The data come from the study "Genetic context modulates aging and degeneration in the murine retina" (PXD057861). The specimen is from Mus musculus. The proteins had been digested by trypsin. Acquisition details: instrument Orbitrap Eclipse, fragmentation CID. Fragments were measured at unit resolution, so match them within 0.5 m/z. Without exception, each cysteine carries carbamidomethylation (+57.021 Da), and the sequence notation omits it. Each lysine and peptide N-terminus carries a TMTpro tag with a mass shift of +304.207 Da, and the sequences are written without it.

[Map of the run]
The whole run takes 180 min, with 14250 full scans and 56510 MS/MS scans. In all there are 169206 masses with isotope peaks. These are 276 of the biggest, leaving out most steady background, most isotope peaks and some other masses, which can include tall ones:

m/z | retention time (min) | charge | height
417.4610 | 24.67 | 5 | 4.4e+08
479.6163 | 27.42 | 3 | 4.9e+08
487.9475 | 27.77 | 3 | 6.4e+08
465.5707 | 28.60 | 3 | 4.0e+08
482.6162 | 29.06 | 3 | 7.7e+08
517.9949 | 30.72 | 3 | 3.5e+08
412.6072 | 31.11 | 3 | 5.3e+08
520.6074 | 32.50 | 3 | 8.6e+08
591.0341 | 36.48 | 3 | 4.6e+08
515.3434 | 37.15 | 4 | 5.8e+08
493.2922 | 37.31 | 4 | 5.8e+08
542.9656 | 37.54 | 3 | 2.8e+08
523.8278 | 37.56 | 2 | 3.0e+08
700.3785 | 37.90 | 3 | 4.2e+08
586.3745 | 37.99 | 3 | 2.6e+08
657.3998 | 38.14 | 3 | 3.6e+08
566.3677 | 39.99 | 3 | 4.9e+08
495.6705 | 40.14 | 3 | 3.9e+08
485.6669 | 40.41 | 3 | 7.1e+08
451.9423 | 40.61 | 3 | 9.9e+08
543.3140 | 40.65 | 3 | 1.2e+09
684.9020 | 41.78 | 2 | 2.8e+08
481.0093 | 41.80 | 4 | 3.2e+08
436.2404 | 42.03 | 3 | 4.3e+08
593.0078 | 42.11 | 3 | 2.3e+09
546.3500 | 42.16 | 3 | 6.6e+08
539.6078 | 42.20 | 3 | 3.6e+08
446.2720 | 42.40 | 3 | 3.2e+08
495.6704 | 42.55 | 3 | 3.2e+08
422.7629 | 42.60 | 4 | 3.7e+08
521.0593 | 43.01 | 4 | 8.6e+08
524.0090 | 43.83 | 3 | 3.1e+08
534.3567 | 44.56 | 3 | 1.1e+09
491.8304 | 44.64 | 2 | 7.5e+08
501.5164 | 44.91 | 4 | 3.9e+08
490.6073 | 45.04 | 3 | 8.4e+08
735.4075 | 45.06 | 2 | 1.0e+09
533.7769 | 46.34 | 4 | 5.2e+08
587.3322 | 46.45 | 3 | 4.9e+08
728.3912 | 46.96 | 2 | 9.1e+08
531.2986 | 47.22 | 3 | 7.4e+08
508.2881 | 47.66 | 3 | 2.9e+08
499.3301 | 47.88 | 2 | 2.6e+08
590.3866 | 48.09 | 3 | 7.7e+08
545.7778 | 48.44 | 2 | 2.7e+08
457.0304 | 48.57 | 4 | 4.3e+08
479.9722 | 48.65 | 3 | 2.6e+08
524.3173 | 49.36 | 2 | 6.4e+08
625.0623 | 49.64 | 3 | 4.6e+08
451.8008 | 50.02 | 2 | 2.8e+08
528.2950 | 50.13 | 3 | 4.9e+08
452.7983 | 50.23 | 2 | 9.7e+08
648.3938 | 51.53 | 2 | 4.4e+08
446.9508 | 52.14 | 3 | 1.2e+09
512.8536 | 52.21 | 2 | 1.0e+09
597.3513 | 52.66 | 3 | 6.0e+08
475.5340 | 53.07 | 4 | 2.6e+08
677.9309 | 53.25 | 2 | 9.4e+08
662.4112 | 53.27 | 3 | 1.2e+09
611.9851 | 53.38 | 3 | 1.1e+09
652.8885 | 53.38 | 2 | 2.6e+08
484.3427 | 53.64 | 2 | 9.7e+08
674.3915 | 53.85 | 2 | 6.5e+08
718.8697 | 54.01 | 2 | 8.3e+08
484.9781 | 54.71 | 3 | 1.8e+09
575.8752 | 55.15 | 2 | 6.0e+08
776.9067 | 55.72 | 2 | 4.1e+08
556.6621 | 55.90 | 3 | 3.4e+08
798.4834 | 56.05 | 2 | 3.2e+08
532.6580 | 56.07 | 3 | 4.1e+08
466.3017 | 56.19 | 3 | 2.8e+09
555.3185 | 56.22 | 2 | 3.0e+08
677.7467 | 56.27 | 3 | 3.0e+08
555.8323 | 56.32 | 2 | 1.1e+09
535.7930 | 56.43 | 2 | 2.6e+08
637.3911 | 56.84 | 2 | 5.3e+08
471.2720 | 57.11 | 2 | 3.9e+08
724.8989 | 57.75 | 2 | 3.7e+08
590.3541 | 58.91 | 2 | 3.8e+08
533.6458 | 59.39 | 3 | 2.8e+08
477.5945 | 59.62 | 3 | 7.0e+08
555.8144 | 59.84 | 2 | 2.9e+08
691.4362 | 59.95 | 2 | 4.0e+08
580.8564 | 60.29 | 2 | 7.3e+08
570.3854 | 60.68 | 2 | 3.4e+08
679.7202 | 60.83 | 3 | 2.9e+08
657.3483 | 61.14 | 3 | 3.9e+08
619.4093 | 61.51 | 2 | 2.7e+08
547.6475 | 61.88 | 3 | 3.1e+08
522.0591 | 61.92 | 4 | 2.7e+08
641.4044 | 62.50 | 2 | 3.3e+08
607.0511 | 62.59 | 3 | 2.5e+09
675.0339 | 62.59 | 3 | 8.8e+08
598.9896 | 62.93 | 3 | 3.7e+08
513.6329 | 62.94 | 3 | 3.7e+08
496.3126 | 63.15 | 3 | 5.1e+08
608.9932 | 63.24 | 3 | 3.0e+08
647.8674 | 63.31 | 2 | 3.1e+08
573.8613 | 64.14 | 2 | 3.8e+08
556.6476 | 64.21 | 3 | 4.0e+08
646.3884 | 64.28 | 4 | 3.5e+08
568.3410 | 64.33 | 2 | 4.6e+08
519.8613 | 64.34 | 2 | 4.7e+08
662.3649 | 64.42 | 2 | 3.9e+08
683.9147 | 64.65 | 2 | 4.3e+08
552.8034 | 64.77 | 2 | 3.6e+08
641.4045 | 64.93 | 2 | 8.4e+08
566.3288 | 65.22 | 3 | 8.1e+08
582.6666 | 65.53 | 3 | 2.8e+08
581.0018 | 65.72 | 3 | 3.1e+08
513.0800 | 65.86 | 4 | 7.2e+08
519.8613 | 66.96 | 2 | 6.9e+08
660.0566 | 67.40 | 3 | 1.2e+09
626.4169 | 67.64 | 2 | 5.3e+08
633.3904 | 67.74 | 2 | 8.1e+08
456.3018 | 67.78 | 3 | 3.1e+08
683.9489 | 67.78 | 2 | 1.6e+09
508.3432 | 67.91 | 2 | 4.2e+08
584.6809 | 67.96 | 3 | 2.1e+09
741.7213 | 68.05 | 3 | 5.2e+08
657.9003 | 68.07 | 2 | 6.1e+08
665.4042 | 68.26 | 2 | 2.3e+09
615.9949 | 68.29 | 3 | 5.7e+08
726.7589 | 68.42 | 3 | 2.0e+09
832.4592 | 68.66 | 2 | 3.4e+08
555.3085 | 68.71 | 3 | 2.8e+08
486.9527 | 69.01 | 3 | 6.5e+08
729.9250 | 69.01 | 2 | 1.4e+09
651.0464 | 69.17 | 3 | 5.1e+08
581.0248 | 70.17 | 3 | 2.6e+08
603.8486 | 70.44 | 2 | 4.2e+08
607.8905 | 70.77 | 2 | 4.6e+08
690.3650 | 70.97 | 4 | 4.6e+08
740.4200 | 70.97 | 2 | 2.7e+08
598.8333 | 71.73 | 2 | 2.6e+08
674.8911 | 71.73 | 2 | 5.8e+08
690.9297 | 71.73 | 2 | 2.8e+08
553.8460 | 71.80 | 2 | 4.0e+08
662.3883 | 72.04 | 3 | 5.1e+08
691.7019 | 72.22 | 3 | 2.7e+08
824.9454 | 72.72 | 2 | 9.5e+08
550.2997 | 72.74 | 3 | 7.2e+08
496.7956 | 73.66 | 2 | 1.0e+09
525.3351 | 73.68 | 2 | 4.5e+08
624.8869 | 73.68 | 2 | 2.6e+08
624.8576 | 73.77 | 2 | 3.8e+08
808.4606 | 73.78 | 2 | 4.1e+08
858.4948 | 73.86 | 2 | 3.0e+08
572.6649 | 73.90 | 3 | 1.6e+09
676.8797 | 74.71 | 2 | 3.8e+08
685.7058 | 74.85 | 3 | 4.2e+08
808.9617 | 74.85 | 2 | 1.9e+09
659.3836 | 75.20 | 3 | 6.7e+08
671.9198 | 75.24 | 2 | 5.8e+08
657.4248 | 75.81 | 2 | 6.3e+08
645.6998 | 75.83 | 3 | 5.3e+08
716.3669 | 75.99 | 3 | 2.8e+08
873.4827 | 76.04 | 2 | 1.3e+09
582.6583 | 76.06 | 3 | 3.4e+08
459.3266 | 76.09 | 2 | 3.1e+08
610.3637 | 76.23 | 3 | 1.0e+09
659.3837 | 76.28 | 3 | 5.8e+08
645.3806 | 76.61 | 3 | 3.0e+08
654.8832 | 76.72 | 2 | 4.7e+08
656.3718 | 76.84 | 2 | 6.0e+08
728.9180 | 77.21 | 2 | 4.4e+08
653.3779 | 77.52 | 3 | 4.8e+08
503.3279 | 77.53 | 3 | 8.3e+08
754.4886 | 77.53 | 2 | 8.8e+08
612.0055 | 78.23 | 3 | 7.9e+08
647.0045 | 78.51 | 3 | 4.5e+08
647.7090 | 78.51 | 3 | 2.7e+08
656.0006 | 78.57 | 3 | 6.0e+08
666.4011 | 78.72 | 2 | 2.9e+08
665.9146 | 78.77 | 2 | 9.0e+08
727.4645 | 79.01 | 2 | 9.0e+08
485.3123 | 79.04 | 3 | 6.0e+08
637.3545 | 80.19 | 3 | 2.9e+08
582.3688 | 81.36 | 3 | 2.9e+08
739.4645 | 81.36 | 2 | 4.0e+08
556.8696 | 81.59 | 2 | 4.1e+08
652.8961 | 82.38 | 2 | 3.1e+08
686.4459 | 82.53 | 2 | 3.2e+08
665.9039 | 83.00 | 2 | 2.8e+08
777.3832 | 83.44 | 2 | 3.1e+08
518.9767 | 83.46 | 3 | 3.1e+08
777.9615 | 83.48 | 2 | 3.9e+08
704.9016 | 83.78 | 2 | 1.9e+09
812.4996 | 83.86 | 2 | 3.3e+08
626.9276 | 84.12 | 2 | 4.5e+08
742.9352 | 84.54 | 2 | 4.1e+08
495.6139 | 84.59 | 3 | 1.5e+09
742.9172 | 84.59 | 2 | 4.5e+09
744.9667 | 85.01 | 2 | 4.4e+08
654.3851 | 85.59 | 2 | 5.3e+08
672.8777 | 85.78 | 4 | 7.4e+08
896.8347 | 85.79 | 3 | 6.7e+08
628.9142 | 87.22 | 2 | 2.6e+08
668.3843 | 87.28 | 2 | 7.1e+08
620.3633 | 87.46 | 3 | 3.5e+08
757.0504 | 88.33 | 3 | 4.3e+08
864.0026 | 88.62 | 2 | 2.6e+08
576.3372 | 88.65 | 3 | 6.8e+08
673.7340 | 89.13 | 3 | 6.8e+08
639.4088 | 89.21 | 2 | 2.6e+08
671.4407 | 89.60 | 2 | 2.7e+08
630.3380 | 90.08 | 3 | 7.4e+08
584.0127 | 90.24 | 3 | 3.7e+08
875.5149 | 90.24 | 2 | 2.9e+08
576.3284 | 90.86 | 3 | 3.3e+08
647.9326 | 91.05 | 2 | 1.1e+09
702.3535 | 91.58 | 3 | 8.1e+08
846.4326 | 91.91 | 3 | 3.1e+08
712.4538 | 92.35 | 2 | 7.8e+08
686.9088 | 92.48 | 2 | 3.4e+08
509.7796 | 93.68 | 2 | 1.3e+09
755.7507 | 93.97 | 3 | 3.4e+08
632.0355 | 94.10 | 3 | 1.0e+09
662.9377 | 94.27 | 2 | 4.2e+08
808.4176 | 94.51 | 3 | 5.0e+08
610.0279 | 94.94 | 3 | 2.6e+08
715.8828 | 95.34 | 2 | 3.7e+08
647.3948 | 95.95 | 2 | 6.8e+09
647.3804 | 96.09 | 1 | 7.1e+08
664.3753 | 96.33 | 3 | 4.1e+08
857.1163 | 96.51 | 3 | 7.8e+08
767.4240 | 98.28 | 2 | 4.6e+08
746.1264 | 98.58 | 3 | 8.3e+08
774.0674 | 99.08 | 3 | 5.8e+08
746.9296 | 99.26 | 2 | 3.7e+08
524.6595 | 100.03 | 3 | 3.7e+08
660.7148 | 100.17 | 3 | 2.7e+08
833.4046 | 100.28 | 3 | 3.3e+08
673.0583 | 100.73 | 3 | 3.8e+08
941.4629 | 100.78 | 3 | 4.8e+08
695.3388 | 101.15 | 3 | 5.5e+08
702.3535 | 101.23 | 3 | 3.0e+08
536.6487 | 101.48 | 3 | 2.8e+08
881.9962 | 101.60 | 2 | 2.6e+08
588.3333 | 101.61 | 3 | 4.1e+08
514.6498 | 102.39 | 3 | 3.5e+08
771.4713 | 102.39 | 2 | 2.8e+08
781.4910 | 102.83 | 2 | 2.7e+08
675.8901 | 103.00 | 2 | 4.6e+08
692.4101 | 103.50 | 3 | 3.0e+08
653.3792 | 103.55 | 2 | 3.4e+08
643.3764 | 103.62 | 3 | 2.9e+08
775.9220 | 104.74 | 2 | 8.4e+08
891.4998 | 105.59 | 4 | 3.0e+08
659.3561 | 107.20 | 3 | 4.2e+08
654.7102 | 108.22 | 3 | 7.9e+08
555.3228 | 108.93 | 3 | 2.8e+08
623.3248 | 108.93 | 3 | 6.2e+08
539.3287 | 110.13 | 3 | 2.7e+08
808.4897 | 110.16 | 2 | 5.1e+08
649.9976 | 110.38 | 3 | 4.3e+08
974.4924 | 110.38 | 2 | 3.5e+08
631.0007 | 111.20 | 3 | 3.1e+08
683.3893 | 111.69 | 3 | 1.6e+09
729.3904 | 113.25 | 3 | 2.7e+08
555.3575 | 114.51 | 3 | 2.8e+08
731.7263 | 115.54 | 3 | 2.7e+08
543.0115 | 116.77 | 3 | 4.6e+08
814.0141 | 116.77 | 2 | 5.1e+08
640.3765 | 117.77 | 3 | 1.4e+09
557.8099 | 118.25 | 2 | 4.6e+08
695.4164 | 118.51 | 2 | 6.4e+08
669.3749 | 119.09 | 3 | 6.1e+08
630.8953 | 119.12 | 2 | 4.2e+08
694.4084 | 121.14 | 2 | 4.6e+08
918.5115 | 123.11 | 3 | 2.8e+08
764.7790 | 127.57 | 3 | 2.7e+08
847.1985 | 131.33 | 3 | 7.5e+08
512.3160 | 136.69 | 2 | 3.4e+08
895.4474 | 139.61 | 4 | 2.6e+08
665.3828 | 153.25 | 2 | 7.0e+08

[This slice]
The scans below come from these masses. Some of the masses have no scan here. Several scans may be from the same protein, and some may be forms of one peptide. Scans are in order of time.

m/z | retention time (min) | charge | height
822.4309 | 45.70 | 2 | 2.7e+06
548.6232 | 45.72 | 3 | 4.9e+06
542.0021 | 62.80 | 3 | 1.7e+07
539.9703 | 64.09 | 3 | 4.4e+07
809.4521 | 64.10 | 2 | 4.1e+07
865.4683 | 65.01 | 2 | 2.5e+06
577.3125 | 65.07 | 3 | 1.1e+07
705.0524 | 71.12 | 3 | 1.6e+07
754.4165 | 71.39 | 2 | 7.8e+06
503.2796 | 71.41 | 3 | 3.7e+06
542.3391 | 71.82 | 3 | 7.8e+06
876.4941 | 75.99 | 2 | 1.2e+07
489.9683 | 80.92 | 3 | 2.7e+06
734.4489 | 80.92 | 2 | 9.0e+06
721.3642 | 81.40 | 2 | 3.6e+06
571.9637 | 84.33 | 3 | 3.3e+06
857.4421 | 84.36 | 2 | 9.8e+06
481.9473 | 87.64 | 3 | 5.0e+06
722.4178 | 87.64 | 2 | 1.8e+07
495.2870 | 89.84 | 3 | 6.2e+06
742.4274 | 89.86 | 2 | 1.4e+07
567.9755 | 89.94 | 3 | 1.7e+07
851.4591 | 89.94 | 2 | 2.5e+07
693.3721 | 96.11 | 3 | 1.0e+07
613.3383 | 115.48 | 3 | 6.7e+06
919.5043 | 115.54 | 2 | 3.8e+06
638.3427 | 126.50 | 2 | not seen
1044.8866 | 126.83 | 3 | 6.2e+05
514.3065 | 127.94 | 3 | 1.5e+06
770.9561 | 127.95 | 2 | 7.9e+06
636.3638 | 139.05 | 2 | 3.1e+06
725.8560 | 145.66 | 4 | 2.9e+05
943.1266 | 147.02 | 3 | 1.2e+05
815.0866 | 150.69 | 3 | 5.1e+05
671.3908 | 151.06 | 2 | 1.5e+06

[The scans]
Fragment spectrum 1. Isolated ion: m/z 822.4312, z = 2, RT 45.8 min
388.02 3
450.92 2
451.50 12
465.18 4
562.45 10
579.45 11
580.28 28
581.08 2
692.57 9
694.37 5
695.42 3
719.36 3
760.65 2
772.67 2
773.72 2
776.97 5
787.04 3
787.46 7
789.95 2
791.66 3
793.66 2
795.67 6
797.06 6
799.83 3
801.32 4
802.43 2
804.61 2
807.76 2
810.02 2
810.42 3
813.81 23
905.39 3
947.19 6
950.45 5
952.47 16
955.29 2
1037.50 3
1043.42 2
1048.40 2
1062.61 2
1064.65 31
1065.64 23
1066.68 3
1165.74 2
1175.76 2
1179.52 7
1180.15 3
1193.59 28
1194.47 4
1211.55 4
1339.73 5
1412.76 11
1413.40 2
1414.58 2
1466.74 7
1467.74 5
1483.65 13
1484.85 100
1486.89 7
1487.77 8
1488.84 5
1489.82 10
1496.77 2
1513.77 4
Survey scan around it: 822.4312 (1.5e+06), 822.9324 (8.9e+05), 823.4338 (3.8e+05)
Annotated peaks:
- 451.50: y(1) +K
- 579.45: y(2) +Q
- 692.57: y(3) +I
- 1064.65: y(6) +NEE
- 465.18: b(1) +C
- 580.28: b(2) +D
- 694.37: b(3) +N
- 952.47: b(5) +EE
- 1193.59: b(7) +IQ
- 804.61: y(4)-NH3
- 1037.50: a(6)
- 562.45: y(2)-NH3 or b(2)-H2O
- 813.81: precursor-H2O++
- 695.42: b(3) isotope
- 1065.64: y(6) isotope
- 1194.47: b(7) isotope
Peptide: CDNEEIQK (confidence 0.99)

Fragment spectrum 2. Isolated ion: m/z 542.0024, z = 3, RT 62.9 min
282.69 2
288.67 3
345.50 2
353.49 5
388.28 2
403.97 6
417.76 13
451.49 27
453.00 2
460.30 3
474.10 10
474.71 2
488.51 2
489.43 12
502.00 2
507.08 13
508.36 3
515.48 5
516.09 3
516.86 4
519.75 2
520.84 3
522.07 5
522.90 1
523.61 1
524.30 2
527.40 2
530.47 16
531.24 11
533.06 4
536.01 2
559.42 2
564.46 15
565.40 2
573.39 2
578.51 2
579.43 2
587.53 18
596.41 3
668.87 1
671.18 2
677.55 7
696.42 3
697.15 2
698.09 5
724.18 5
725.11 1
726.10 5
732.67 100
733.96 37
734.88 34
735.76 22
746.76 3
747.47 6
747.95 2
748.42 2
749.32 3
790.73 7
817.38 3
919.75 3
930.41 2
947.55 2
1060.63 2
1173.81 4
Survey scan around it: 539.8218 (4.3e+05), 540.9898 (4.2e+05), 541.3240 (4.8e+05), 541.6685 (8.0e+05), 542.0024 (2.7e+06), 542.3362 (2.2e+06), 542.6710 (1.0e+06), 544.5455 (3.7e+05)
Annotated peaks:
- 451.49: y(1) +K
- 564.46: y(2) +L
- 790.73: y(4) +IL
- 919.75: y(5) +E
- 353.49: b(3)++ +RDE
- 417.76: b(4)++ +E
- 947.55: b(5) +I
- 474.10: b(5)++
- 1060.63: b(6) +L
- 1173.81: b(7) +L
- 587.53: b(7)++
- 559.42: b(2)-NH3
- 565.40: y(2) isotope
Peptide: RDEEILLK (confidence 0.99)

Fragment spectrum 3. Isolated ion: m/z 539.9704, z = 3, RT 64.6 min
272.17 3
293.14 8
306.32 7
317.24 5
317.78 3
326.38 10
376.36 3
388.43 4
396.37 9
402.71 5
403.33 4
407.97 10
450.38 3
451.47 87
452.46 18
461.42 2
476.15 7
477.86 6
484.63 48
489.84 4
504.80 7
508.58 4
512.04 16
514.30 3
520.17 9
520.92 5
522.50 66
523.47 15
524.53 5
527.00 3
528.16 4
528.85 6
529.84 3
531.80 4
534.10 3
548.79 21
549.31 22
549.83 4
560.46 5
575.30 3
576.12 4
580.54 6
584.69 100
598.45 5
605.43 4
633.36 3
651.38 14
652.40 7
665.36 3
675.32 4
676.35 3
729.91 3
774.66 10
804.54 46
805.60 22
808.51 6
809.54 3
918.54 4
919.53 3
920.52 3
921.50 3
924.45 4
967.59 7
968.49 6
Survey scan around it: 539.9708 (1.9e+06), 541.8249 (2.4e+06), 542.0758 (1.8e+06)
Annotated peaks:
- 451.47: y(1) +K
- 522.50: y(2) +A
- 651.38: y(3) +E
- 326.38: y(3)++
- 407.97: y(4)++ +Y
- 376.36: b(1) +A
- 560.46: b(3) +LA
- 804.54: b(5) +DE
- 967.59: b(6) +Y
- 484.63: b(6)++
- 548.79: b(7)++ +E
- 584.69: b(8)++ +A
- 461.42: a(2)
- 452.46: y(1) isotope
- 523.47: y(2) isotope
- 652.40: y(3) isotope
- 805.60: b(5) isotope
Peptide: ALADEYEAK (confidence 0.99)

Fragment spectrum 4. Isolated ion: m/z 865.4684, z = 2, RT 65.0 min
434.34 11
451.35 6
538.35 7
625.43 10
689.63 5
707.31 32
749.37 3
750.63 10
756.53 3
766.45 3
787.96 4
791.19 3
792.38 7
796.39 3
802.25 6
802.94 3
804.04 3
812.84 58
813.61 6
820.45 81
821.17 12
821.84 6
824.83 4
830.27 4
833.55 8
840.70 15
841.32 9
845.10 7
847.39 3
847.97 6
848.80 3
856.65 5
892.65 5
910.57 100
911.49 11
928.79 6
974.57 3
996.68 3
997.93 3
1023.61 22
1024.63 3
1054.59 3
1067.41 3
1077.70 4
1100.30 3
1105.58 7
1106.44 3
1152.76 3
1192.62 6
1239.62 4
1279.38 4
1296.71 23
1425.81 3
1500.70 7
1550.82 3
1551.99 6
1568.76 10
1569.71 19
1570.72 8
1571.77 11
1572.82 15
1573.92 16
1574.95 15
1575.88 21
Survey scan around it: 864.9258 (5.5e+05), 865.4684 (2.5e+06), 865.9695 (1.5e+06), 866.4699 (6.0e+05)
Annotated peaks:
- 451.35: y(1) +K
- 538.35: y(2) +S
- 625.43: y(3) +S
- 756.53: y(4) +M
- 910.57: y(6) +PG
- 1023.61: y(7) +L
- 1152.76: y(8) +E
- 1239.62: y(9) +S
- 1296.71: y(10) +G
- 707.31: b(4)
- 820.45: b(5) +L
- 974.57: b(7) +PG
- 1105.58: b(8) +M
- 1192.62: b(9) +S
- 796.39: y(5)-NH3
- 434.34: b(1) or y(1)-NH3
- 856.65: precursor-H2O++
- 911.49: y(6) isotope
- 1024.63: y(7) isotope
- 1106.44: b(8) isotope
Peptide: EGSELPGMSSK (confidence 0.99)

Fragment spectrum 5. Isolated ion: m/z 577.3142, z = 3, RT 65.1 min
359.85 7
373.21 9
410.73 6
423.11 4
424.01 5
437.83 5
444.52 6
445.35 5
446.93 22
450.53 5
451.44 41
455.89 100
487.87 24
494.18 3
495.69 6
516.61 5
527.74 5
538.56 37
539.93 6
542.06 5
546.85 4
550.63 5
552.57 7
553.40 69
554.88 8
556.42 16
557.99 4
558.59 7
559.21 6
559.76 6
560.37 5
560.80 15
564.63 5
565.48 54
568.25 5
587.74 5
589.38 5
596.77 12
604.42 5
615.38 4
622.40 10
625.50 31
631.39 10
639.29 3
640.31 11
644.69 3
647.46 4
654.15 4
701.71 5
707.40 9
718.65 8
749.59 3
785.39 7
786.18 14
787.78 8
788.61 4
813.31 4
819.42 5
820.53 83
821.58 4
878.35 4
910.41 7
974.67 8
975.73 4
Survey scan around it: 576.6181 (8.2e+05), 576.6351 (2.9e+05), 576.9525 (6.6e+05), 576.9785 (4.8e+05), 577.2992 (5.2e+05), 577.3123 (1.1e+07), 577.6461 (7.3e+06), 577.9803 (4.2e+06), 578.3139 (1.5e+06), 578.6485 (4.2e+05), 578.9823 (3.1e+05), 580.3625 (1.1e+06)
Same neutral mass as scan 4, at another charge and at about the same time. The peaks in common include scan 4's b(4), b(5), b(7), y(1), y(2) and y(3).
Annotated peaks:
- 451.44: y(1) +K
- 538.56: y(2) +S
- 625.50: y(3) +S
- 455.89: y(6)++ +PGM
- 707.40: b(4)
- 820.53: b(5) +L
- 974.67: b(7) +PG
- 487.87: b(7)++
- 553.40: b(8)++ +M
- 596.77: b(9)++ +S
- 446.93: y(6)-H2O++
- 631.39: b(10)-H2O++
- 821.58: b(5) isotope
- 975.73: b(7) isotope
Peptide: EGSELPGMSSK (confidence 0.99)

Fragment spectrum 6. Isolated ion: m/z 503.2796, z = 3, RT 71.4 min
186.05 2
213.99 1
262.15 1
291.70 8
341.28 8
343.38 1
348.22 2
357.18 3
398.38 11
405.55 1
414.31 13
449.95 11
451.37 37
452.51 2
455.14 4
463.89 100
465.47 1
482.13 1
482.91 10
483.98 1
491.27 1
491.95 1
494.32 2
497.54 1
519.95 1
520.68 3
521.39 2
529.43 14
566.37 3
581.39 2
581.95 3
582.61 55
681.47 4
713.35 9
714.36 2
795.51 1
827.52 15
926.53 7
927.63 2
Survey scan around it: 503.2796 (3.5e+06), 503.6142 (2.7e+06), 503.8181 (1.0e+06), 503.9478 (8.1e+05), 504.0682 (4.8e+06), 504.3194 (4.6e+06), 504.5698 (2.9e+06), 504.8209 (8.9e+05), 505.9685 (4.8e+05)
Annotated peaks:
- 451.37: y(1) +K
- 582.61: y(2) +M
- 291.70: y(2)++
- 681.47: y(3) +V
- 341.28: y(3)++
- 795.51: y(4) +N
- 398.38: y(4)++
- 566.37: b(2) +CT
- 713.35: b(3) +F
- 827.52: b(4) +N
- 414.31: b(4)++
- 926.53: b(5) +V
- 463.89: b(5)++
- 529.43: b(6)++ +M
- 452.51: y(1) isotope
- 714.36: b(3) isotope
- 927.63: b(5) isotope
Peptide: CTFNVMK (confidence 0.99)

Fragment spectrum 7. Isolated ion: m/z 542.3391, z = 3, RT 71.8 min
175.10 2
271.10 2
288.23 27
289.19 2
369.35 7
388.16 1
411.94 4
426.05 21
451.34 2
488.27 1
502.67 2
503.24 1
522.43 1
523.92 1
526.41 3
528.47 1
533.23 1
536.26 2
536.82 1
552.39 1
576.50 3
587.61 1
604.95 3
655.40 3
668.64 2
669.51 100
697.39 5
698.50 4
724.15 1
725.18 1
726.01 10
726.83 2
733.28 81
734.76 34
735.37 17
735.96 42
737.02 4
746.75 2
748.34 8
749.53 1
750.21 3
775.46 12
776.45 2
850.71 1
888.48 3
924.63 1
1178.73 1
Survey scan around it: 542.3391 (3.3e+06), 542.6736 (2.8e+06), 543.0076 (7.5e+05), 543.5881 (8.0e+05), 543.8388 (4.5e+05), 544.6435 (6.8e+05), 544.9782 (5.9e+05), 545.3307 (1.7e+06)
Annotated peaks:
- 175.10: y(1) +R
- 288.23: y(2) +I
- 775.46: y(7)
- 888.48: y(8) +L
- 369.35: b(1)++ +K
- 426.05: b(2)++ +L
- 576.50: b(5)++ +PGF
- 604.95: b(6)++ +G
- 669.51: b(7)++ +E
- 726.01: b(8)++ +I
- 271.10: y(2)-NH3
- 776.45: y(7) isotope
Peptide: KLPGFGEIR (confidence 0.99)

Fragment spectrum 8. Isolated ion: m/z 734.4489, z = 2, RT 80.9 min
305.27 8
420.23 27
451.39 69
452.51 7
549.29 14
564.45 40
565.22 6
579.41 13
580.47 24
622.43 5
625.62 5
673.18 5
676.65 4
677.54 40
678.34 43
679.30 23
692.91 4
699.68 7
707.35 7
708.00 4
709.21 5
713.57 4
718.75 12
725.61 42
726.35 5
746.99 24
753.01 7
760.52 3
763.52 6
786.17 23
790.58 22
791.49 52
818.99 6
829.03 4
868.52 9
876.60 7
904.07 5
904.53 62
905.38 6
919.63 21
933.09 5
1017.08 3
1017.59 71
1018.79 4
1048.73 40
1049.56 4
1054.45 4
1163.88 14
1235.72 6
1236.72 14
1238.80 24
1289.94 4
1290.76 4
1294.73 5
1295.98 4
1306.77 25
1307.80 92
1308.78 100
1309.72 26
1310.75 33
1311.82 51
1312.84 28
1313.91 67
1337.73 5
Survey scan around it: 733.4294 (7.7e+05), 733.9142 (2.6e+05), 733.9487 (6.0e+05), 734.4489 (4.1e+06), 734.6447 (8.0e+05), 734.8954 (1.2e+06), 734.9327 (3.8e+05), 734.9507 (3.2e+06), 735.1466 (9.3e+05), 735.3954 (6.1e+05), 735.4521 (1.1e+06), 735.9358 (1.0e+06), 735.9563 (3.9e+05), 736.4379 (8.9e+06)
Relative to scan 2, the neutral mass is about 156.10 Da lighter. Shared peaks include scan 2's y(1), y(2), y(4) and y(5). Moved by the same mass: that scan's b(5) to 791.49 (b(4) here), b(6) to 904.53 (b(5) here), b(7) to 1017.59 (b(6) here).
Annotated peaks:
- 451.39: y(1) +K
- 564.45: y(2) +L
- 677.54: y(3) +L
- 790.58: y(4) +I
- 919.63: y(5) +E
- 1048.73: y(6) +E
- 420.23: b(1) +D
- 549.29: b(2) +E
- 678.34: b(3) +E
- 791.49: b(4) +I
- 904.53: b(5) +L
- 1017.59: b(6) +L
- 763.52: a(4)
- 876.60: a(5)
- 725.61: precursor-H2O++
- 452.51: y(1) isotope
- 679.30: b(3) isotope
- 905.38: b(5) isotope
- 1018.79: b(6) isotope
- 1049.56: y(6) isotope
Peptide: DEEILLK (confidence 0.99)

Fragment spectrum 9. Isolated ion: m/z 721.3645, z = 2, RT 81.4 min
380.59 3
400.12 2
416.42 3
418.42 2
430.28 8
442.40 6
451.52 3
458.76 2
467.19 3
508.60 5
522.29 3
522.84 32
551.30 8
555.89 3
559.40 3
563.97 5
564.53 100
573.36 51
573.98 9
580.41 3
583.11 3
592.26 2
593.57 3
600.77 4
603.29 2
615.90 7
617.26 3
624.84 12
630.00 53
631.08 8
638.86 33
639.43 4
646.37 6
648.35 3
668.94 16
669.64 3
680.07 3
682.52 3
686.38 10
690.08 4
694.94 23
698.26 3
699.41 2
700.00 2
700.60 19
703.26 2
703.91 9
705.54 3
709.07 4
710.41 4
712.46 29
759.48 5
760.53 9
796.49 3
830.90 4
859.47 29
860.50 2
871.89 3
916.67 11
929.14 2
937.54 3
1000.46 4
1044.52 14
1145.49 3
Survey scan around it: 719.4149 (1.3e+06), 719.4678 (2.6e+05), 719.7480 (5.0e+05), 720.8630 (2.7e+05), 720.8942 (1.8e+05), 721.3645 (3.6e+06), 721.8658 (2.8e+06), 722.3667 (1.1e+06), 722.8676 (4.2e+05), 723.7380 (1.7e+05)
Annotated peaks:
- 682.52: y(6)
- 796.49: y(7) +N
- 1000.46: y(9) +GF
- 442.40: b(1) +H
- 646.37: b(3) +GF
- 760.53: b(4) +N
- 859.47: b(5) +V
- 430.28: b(5)++
- 916.67: b(6) +G
- 1044.52: b(7) +Q
- 522.84: b(7)++
- 573.36: b(8)++ +T
- 638.86: b(9)++ +M
- 564.53: b(8)-H2O++
- 630.00: b(9)-H2O++
- 712.46: precursor-H2O++
- 860.50: b(5) isotope
Peptide: HGFNVGQTMF (confidence 0.99)

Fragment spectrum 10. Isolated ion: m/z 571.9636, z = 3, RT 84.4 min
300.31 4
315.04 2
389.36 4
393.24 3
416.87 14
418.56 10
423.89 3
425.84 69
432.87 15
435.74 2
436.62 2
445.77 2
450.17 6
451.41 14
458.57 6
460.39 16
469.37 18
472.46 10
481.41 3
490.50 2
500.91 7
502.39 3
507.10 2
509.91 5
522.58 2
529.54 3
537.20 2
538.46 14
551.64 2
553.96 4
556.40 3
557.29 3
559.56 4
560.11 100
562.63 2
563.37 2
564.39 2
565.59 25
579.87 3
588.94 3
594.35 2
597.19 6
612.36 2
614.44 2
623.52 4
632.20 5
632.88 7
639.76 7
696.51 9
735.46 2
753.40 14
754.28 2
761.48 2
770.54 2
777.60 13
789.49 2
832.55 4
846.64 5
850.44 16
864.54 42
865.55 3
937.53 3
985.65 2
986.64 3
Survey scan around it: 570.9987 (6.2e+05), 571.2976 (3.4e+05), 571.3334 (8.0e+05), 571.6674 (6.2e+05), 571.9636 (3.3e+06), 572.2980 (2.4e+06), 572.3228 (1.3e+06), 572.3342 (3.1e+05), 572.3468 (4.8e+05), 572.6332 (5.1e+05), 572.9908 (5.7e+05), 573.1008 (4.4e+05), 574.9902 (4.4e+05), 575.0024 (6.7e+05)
Annotated peaks:
- 451.41: y(3) +FER
- 538.46: y(4) +S
- 696.51: y(6) +GT
- 753.40: y(7) +G
- 850.44: y(8) +P
- 425.84: y(8)++
- 937.53: y(9) +S
- 469.37: y(9)++
- 418.56: b(1) +I
- 565.59: b(2) +F
- 777.60: b(4) +PD
- 864.54: b(5) +S
- 432.87: b(5)++
- 416.87: y(8)-H2O++
- 460.39: y(9)-H2O++
- 846.64: b(5)-H2O
- 472.46: b(6)-H2O++
- 754.28: y(7) isotope
- 865.55: b(5) isotope
Peptide: IFPDSPGGTSFER (confidence 0.99)

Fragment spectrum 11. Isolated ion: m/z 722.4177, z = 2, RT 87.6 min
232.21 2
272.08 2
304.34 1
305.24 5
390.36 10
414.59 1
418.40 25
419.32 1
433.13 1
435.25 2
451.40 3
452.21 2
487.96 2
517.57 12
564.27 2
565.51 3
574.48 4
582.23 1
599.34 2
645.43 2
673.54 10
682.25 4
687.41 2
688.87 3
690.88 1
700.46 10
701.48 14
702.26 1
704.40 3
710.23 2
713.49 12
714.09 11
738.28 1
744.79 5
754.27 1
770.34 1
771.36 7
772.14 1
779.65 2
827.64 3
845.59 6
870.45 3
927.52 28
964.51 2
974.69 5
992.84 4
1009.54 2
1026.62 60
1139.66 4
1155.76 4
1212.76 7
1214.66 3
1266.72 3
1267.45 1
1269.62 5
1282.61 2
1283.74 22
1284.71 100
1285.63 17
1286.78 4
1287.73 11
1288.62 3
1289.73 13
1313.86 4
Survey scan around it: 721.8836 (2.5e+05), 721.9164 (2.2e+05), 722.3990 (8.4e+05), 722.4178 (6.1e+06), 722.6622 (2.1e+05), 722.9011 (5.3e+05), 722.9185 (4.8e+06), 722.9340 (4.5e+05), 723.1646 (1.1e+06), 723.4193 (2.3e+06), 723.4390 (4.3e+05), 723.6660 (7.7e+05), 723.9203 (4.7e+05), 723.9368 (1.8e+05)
Annotated peaks:
- 599.34: y(4)
- 700.46: y(5) +T
- 771.36: y(6) +A
- 870.45: y(7) +V
- 927.52: y(8) +G
- 1026.62: y(9) +V
- 418.40: b(1) +I
- 517.57: b(2) +V
- 574.48: b(3) +G
- 673.54: b(4) +V
- 845.59: b(6) +AT
- 992.84: b(7) +F
- 1155.76: b(8) +Y
- 827.64: b(6)-H2O
- 974.69: b(7)-H2O
- 390.36: a(1)
- 713.49: precursor-H2O++
- 419.32: b(1) isotope
Peptide: IVGVATFYNR (confidence 0.99)

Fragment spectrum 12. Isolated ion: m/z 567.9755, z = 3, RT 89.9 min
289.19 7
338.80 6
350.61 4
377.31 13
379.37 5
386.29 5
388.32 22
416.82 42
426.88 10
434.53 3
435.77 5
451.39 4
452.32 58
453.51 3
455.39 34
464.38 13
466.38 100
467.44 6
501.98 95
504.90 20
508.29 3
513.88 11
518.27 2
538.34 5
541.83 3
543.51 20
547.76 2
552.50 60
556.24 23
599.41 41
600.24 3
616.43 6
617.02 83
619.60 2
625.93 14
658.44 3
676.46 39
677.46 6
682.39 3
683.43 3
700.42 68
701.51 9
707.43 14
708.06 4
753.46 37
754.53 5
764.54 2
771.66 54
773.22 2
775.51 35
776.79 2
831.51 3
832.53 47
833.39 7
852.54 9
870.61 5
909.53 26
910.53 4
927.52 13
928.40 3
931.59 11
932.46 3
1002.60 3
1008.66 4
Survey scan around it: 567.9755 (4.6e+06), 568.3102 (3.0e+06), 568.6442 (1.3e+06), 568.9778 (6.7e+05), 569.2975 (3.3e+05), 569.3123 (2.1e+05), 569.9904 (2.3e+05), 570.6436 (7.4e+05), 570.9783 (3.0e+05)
Compared with scan 11, this peptide measures about 258.08 Da heavier. Shared peaks include scan 11's y(4), y(5), y(7) and y(8). Moved by the same mass: that scan's b(1) to 676.46 (b(3) here), b(2) to 775.51 (b(4) here), b(3) to 832.53 (b(5) here), b(4) to 931.59 (b(6) here).
Annotated peaks:
- 289.19: y(2) +NR
- 452.32: y(3) +Y
- 599.41: y(4) +F
- 700.42: y(5) +T
- 386.29: y(6)++ +A
- 870.61: y(7) +V
- 435.77: y(7)++
- 927.52: y(8) +G
- 464.38: y(8)++
- 513.88: y(9)++ +V
- 676.46: b(3) +EEI
- 775.51: b(4) +V
- 388.32: b(4)++
- 832.53: b(5) +G
- 931.59: b(6) +V
- 466.38: b(6)++
- 1002.60: b(7) +A
- 501.98: b(7)++
- 552.50: b(8)++ +T
- 707.43: b(10)++ +FY
- 764.54: b(11)++ +N
- 682.39: y(5)-H2O
- 683.43: y(5)-NH3
- 377.31: y(6)-H2O++
- 852.54: y(7)-H2O
- 426.88: y(7)-H2O++
- 909.53: y(8)-H2O
- 504.90: y(9)-H2O++
- 658.44: b(3)-H2O
- 543.51: b(8)-H2O++
- 617.02: b(9)-H2O++
- 625.93: b(9)++ or y(11)-H2O++
- 453.51: y(3) isotope
- 600.24: y(4) isotope
- 677.46: b(3) isotope
- 701.51: y(5) isotope
- 833.39: b(5) isotope
- 928.40: y(8) isotope
- 932.46: b(6) isotope
Peptide: EEIVGVATFYNR (confidence 0.99)

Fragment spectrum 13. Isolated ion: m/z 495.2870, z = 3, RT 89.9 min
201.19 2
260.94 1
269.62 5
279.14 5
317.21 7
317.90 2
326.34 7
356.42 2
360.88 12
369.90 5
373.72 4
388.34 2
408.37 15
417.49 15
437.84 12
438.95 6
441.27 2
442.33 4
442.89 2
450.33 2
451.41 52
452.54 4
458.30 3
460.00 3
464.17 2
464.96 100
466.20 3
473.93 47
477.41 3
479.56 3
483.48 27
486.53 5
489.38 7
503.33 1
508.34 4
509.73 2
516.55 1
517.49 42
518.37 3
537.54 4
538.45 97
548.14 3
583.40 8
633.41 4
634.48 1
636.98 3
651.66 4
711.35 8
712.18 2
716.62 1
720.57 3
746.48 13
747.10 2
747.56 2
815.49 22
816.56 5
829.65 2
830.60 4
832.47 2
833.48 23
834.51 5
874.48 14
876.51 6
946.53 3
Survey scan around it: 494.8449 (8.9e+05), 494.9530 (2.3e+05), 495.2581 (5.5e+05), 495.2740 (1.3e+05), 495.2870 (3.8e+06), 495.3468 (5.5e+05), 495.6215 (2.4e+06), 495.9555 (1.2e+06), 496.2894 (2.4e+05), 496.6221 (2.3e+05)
Annotated peaks:
- 451.41: y(1) +K
- 538.45: y(2) +S
- 651.66: y(3) +L
- 326.34: y(3)++
- 369.90: y(4)++ +S
- 583.40: b(2) +FM
- 746.48: b(3) +Y
- 833.48: b(4) +S
- 417.49: b(4)++
- 946.53: b(5) +L
- 473.93: b(5)++
- 517.49: b(6)++ +S
- 720.57: y(4)-H2O
- 360.88: y(4)-H2O++
- 815.49: b(4)-H2O
- 408.37: b(4)-H2O++
- 464.96: b(5)-H2O++
- 452.54: y(1) isotope
- 816.56: b(4)-H2O isotope
- 834.51: b(4) isotope
Peptide: FMYSLSK (confidence 0.99)

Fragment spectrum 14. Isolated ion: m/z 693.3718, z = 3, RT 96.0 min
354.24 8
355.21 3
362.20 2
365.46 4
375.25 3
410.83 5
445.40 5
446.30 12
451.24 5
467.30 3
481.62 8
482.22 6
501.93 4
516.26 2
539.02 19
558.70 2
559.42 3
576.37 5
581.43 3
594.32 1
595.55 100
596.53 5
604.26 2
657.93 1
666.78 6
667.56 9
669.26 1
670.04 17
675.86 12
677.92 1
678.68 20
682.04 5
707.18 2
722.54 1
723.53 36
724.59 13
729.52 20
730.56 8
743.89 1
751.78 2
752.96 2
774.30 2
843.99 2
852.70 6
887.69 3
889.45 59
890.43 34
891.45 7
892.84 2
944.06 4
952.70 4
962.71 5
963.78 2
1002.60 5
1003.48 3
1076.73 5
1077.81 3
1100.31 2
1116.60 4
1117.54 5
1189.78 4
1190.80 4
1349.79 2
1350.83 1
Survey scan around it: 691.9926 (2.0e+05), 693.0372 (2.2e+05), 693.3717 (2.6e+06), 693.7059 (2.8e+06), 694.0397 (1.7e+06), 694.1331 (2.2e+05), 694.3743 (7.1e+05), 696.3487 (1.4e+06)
Annotated peaks:
- 375.25: y(3) +SLR
- 729.52: y(6) +PQE
- 365.46: y(6)++
- 889.45: y(7) +C
- 1002.60: y(8) +I
- 501.93: y(8)++
- 1116.60: y(9) +N
- 678.68: y(12)++ +PAA
- 576.37: b(3) +SAL
- 723.53: b(4) +F
- 962.71: b(7) +PAA
- 1076.73: b(8) +N
- 539.02: b(8)++
- 1189.78: b(9) +I
- 595.55: b(9)++
- 1349.79: b(10) +C
- 675.86: b(10)++
- 852.70: b(13)++ +PQE
- 952.70: b(15)++ +SL
- 446.30: b(6)++ or b(2)-NH3
- 724.59: b(4) isotope
- 730.56: y(6) isotope
- 890.43: y(7) isotope
- 963.78: b(7) isotope
- 1003.48: y(8) isotope
- 1077.81: b(8) isotope
- 1350.83: b(10) isotope
Peptide: SALFPAANICPQESLR (confidence 0.99)

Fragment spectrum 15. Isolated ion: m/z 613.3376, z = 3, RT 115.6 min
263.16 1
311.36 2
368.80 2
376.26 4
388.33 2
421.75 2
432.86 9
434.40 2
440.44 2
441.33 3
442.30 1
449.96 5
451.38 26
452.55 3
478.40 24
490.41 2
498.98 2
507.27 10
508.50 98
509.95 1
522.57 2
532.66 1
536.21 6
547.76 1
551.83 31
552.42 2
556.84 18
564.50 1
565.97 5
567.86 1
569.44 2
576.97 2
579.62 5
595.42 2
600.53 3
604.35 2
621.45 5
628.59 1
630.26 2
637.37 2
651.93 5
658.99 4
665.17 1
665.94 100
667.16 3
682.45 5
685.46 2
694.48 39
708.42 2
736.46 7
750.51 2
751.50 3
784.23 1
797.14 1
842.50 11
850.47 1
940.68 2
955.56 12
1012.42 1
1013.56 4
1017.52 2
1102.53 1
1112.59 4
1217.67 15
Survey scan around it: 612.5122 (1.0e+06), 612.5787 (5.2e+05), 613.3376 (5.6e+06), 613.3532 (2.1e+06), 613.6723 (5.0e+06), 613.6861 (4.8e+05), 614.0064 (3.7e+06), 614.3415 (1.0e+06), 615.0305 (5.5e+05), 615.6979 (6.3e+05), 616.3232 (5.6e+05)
Annotated peaks:
- 451.38: y(1) +K
- 508.50: y(2) +G
- 621.45: y(3) +I
- 311.36: y(3)++
- 736.46: y(4) +D
- 368.80: y(4)++
- 498.98: y(6)++ +LF
- 682.45: b(3) +ETF
- 842.50: b(4) +C
- 955.56: b(5) +L
- 478.40: b(5)++
- 551.83: b(6)++ +F
- 1217.67: b(7) +D
- 665.94: b(8)++ +I
- 694.48: b(9)++ +G
- 600.53: b(7)-H2O++
- 685.46: b(9)-H2O++
- 507.27: a(2)
- 452.55: y(1) isotope
Peptide: ETFCLFDIGK (confidence 0.99)

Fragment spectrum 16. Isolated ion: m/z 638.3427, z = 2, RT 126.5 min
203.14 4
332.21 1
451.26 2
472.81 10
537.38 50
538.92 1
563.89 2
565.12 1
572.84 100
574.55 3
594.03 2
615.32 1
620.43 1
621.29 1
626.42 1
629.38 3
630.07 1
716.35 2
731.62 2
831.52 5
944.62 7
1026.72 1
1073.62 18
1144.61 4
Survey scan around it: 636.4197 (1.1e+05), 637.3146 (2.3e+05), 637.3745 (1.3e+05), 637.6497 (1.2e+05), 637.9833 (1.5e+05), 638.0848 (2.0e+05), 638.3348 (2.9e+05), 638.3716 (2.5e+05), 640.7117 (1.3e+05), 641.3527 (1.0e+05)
Annotated peaks:
- 203.14: y(2) +AL
- 332.21: y(3) +E
- 615.32: b(2) +YF
- 831.52: b(4) +TD
- 944.62: b(5) +L
- 1073.62: b(6) +E
- 1144.61: b(7) +A
- 629.38: precursor-H2O++
Peptide: YFTDLEAL (confidence 0.99)

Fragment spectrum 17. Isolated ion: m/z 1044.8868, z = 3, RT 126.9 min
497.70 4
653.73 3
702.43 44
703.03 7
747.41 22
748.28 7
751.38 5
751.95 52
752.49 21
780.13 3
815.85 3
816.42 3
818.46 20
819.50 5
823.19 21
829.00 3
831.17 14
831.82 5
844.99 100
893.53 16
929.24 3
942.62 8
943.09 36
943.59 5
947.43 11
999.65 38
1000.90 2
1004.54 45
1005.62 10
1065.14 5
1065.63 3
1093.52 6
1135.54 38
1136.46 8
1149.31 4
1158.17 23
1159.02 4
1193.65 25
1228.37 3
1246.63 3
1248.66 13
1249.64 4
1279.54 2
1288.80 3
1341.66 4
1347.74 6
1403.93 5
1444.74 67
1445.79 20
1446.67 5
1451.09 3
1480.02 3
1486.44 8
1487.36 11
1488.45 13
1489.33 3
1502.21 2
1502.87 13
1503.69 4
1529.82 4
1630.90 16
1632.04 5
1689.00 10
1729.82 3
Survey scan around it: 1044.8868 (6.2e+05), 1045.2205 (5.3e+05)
Annotated peaks:
- 747.41: y(7)
- 818.46: y(8) +A
- 947.43: y(9) +E
- 1004.54: y(10) +G
- 1135.54: y(11) +M
- 1248.66: y(12) +L
- 1347.74: y(13) +V
- 1444.74: y(14) +P
- 1630.90: y(15) +W
- 815.85: y(15)++
- 1729.82: y(16) +V
- 1288.80: b(5)
- 1403.93: b(6) +D
- 702.43: b(6)++
- 1502.87: b(7) +V
- 751.95: b(7)++
- 1689.00: b(8) +W
- 844.99: b(8)++
- 893.53: b(9)++ +P
- 943.09: b(10)++ +V
- 999.65: b(11)++ +L
- 1065.14: b(12)++ +M
- 1158.17: b(14)++ +GE
- 1193.65: b(15)++ +A
- 1480.02: b(21)++
- 1149.31: b(14)-H2O++
- 748.28: y(7) isotope
- 819.50: y(8) isotope
- 1005.62: y(10) isotope
- 1136.46: y(11) isotope
- 1249.64: y(12) isotope
- 1445.79: y(14) isotope
- 1503.69: b(7) isotope
- 1632.04: y(15) isotope
Peptide: QKEFFDVWPVLMGEAPAYSGPR (confidence 0.99)

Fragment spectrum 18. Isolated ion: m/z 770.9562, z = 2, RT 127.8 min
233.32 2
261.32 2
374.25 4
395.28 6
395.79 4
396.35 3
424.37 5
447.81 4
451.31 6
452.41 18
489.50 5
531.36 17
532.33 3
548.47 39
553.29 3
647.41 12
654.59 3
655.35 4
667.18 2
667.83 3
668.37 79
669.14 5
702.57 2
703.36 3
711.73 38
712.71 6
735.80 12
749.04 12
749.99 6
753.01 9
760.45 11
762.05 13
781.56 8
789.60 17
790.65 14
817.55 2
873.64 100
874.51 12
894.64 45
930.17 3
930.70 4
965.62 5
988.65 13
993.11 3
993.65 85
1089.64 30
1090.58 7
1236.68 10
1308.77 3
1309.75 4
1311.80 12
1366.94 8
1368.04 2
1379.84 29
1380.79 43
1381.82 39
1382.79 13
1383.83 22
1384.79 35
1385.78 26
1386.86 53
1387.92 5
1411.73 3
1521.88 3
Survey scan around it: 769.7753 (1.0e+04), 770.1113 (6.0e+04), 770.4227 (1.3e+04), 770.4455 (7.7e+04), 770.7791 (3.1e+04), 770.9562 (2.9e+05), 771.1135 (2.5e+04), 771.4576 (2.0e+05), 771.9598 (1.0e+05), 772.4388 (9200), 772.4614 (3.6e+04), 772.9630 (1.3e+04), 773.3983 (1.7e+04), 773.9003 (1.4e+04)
Annotated peaks:
- 451.31: y(3) +YLR
- 548.47: y(4) +P
- 647.41: y(5) +V
- 760.45: y(6) +L
- 873.64: y(7) +L
- 988.65: y(8) +D
- 1089.64: y(9) +T
- 452.41: b(1) +F
- 553.29: b(2) +T
- 668.37: b(3) +D
- 781.56: b(4) +L
- 894.64: b(5) +L
- 993.65: b(6) +V
- 1366.94: b(9) +PYL
- 531.36: y(4)-NH3
- 424.37: a(1)
- 965.62: a(6)
- 762.05: precursor-H2O++
- 532.33: y(4)-NH3 isotope
- 874.51: y(7) isotope
- 1368.04: b(9) isotope
Peptide: FTDLLVPYLR (confidence 0.99)

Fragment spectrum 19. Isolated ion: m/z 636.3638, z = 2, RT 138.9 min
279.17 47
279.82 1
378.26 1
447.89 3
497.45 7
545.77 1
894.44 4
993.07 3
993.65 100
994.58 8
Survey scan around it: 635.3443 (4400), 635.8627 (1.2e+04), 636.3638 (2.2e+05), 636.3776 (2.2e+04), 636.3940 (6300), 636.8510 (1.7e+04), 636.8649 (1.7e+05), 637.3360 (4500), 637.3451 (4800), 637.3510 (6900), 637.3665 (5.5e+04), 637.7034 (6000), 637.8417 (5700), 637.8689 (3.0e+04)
Compared with scan 18, this peptide measures about 269.18 Da lighter. Recurring here: that scan's b(5) and b(6). Shifted by that mass: that scan's y(4) to 279.17 (y(2) here), y(5) to 378.26 (y(3) here).
Annotated peaks:
- 279.17: y(2) +PY
- 378.26: y(3) +V
- 894.44: b(5)
- 993.65: b(6) +V
- 994.58: b(6) isotope
Peptide: FTDLLVPY (confidence 0.85)

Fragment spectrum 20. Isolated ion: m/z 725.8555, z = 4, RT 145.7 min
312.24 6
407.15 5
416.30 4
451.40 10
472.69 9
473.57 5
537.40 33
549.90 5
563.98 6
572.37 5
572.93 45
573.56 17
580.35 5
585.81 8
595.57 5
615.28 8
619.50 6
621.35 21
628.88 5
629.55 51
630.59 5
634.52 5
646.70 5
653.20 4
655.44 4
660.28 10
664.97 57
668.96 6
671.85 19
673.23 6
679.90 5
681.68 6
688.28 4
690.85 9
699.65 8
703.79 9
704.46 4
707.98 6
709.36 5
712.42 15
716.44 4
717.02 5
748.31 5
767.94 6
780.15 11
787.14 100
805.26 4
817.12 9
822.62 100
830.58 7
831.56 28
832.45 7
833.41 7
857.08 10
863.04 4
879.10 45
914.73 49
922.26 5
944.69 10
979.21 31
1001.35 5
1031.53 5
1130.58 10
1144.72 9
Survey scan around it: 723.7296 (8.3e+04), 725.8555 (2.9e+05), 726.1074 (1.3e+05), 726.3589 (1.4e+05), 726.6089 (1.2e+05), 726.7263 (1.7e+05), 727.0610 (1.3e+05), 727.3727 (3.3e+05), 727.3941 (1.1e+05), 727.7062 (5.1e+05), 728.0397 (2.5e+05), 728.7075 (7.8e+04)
Against scan 16, this peptide measures about 1624.72 Da heavier. Recurring here: that scan's b(4), b(5) and b(7).
Annotated peaks:
- 312.24: y(2) +HR
- 655.44: y(5) +DID
- 585.81: y(9)++
- 621.35: y(10)++ +A
- 671.85: y(11)++ +T
- 787.14: y(13)++ +MV
- 822.62: y(14)++ +A
- 879.10: y(15)++ +L
- 914.73: y(16)++ +A
- 979.21: y(17)++ +E
- 690.85: y(18)+++ +L
- 716.44: b(3) +YFT
- 831.56: b(4) +D
- 944.69: b(5) +L
- 537.40: b(6)++ +E
- 1144.72: b(7) +A
- 572.93: b(7)++
- 629.55: b(8)++ +L
- 664.97: b(9)++ +A
- 780.15: b(11)++ +MV
- 830.58: b(12)++ +T
- 712.42: y(12)-H2O++
- 857.08: b(13)-H2O++
- 832.45: b(4) isotope
Peptide: YFTDLEALAMVTAAFCHDIDHR (confidence 0.99)

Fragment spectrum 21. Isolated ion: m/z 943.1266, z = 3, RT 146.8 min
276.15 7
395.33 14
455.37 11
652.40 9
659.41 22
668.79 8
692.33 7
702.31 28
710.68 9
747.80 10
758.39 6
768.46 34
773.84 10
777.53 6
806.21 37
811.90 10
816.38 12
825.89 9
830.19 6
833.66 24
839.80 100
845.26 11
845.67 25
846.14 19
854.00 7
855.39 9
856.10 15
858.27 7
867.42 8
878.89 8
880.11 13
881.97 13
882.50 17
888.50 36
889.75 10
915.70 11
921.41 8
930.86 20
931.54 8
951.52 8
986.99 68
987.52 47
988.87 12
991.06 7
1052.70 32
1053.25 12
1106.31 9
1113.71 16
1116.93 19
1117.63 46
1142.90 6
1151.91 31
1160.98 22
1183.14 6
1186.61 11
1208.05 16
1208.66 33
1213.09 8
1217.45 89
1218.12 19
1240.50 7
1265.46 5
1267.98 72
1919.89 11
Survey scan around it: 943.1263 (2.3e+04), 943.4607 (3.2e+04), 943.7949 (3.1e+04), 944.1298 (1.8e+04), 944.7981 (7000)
Annotated peaks:
- 395.33: y(3) +TQF
- 855.39: y(7)
- 455.37: b(3)++ +DGK
- 692.33: b(7)++
- 758.39: b(8)++ +M
- 880.11: b(10)++ +DE
- 930.86: b(11)++ +T
- 986.99: b(12)++ +L
- 1052.70: b(13)++ +M
- 1116.93: b(14)++ +E
- 1160.98: b(15)++ +S
- 1217.45: b(16)++ +L
- 1267.98: b(17)++ +T
- 276.15: y(2)-H2O
- 951.52: y(8)-NH3
- 921.41: b(11)-H2O++
- 1208.05: b(16)-H2O++
- 1151.91: b(15)-H2O++ or b(15)-NH3++
Peptide: DGKPFDDMDETLMESLTQF (confidence 0.99)

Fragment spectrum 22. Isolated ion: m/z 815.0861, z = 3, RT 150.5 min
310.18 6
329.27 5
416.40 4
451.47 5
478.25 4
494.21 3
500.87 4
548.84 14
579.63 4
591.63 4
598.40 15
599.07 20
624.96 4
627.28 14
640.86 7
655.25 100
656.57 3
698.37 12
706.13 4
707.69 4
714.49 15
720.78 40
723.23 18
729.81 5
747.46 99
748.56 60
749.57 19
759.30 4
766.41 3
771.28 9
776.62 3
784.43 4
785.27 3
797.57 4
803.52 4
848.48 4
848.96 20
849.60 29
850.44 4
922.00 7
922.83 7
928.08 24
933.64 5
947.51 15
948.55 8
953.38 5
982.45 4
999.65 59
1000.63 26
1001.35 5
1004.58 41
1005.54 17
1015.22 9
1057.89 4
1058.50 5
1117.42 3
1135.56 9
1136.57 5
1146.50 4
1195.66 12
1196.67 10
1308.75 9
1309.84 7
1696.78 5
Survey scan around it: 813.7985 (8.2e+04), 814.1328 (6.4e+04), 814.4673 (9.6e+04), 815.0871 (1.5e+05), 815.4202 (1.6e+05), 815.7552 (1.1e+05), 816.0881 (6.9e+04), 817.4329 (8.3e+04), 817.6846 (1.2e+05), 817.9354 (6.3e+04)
Relative to scan 17, the neutral mass is about 689.40 Da lighter. The peaks in common include scan 17's y(7), y(9), y(10) and y(11). Moved by the same mass, divided by the ion's charge: scan 17's b(6) to 714.49 (b(3) here), b(8) to 999.65 (b(5) here), b(9)++ to 548.84 (b(6)++ here), b(10)++ to 598.40 (b(7)++ here), b(11)++ to 655.25 (b(8)++ here).
Annotated peaks:
- 329.27: y(3) +GPR
- 416.40: y(4) +S
- 747.46: y(7) +PAY
- 947.51: y(9) +EA
- 1004.58: y(10) +G
- 1135.56: y(11) +M
- 624.96: y(12)++ +L
- 723.23: y(14)++ +PV
- 714.49: b(3) +FFD
- 999.65: b(5) +VW
- 548.84: b(6)++ +P
- 1195.66: b(7) +V
- 598.40: b(7)++
- 1308.75: b(8) +L
- 655.25: b(8)++
- 720.78: b(9)++ +M
- 1696.78: b(12) +GEA
- 848.96: b(12)++
- 748.56: y(7) isotope
- 948.55: y(9) isotope
- 1000.63: b(5) isotope
- 1005.54: y(10) isotope
- 1136.57: y(11) isotope
- 1196.67: b(7) isotope
- 1309.84: b(8) isotope
Peptide: FFDVWPVLMGEAPAYSGPR (confidence 0.99)

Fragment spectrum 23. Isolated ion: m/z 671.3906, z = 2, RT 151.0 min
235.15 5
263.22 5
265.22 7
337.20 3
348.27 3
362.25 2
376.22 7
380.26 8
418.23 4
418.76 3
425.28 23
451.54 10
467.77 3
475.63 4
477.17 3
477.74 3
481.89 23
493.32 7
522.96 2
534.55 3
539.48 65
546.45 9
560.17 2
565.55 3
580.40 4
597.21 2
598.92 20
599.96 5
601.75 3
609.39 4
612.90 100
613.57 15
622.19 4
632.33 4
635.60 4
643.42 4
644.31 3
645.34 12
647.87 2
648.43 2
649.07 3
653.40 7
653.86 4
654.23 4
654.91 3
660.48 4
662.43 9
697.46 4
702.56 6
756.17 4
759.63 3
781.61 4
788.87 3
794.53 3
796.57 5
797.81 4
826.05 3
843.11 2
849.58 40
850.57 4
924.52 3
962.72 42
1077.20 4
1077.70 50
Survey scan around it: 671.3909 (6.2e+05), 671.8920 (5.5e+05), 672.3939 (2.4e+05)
Annotated peaks:
- 265.22: y(2) +FV
- 380.26: y(3) +D
- 493.32: y(4) +I
- 697.46: y(6) +GF
- 796.57: y(7) +V
- 924.52: y(8) +Q
- 546.45: b(2) +LQ
- 645.34: b(3) +V
- 702.56: b(4) +G
- 849.58: b(5) +F
- 962.72: b(6) +I
- 1077.70: b(7) +D
- 362.25: y(3)-H2O
- 662.43: precursor-H2O++
- 850.57: b(5) isotope
Peptide: LQVGFIDFV (confidence 0.99)

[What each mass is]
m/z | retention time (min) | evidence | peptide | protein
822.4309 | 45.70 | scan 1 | CDNEEIQK | Pde6a
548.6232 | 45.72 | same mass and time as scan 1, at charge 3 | CDNEEIQK | Pde6a
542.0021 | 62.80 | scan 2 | RDEEILLK | Pde6a
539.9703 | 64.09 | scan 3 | ALADEYEAK | Pde6a (or a close relative)
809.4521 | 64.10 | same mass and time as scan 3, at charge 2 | ALADEYEAK | Pde6a (or a close relative)
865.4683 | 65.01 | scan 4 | EGSELPGMSSK | Impg1
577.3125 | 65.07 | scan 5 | EGSELPGMSSK | Impg1
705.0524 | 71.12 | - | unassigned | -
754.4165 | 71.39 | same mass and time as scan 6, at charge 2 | CTFNVMK | Pde6a
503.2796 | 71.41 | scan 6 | CTFNVMK | Pde6a
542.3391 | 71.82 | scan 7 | KLPGFGEIR | Impg1
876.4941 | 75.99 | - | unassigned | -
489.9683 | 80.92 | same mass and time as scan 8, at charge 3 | DEEILLK | Pde6a
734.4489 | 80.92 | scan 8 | DEEILLK | Pde6a
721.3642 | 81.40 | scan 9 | HGFNVGQTMF | Pde6a (or a close relative)
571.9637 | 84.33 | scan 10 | IFPDSPGGTSFER | Ndufb9
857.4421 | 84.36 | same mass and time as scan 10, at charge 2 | IFPDSPGGTSFER | Ndufb9
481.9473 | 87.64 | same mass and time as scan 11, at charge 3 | IVGVATFYNR | Pde6a (or a close relative)
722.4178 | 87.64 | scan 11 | IVGVATFYNR | Pde6a (or a close relative)
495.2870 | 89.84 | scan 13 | FMYSLSK | Pde6a
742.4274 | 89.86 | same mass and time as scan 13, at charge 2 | FMYSLSK | Pde6a
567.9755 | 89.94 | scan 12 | EEIVGVATFYNR | Pde6a (or a close relative)
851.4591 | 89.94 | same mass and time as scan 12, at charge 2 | EEIVGVATFYNR | Pde6a (or a close relative)
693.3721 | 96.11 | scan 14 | SALFPAANICPQESLR | Impg1
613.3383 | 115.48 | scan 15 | ETFCLFDIGK | Impg1
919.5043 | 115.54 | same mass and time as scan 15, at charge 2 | ETFCLFDIGK | Impg1
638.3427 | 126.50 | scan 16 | YFTDLEAL | Pde6a
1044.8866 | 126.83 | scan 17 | QKEFFDVWPVLMGEAPAYSGPR | Pde6a
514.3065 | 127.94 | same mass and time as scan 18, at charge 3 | FTDLLVPYLR | Impg1
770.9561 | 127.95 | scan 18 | FTDLLVPYLR | Impg1
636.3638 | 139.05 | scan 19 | FTDLLVPY | Impg1
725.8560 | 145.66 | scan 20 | YFTDLEALAMVTAAFCHDIDHR | Pde6a
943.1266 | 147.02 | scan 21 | DGKPFDDMDETLMESLTQF | Pde6a
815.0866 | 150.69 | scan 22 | FFDVWPVLMGEAPAYSGPR | Pde6a
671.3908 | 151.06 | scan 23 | LQVGFIDFV | Pde6a (or a close relative)

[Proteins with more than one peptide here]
- Scans 1, 2, 3, 6, 8, 9, 11, 12, 13, 16, 17, 20, 21, 22 and 23: 15 peptides of Rod cGMP-specific 3',5'-cyclic phosphodiesterase subunit alpha (Pde6a, P27664). These scans cover residues 77-83, 206-213, 285-306, 395-406, 408-426, 460-467, 545-551, 563-572, 583-604, 772-780 and 811-819 of its 859 residues. 5 of the peptides could also come from a close relative.
- Scans 4, 5, 7, 14, 15, 18 and 19: 6 peptides of Interphotoreceptor matrix proteoglycan 1 (Impg1, Q8R1W8). These scans cover residues 71-86, 132-141, 279-287, 425-435 and 609-618 of its 798 residues.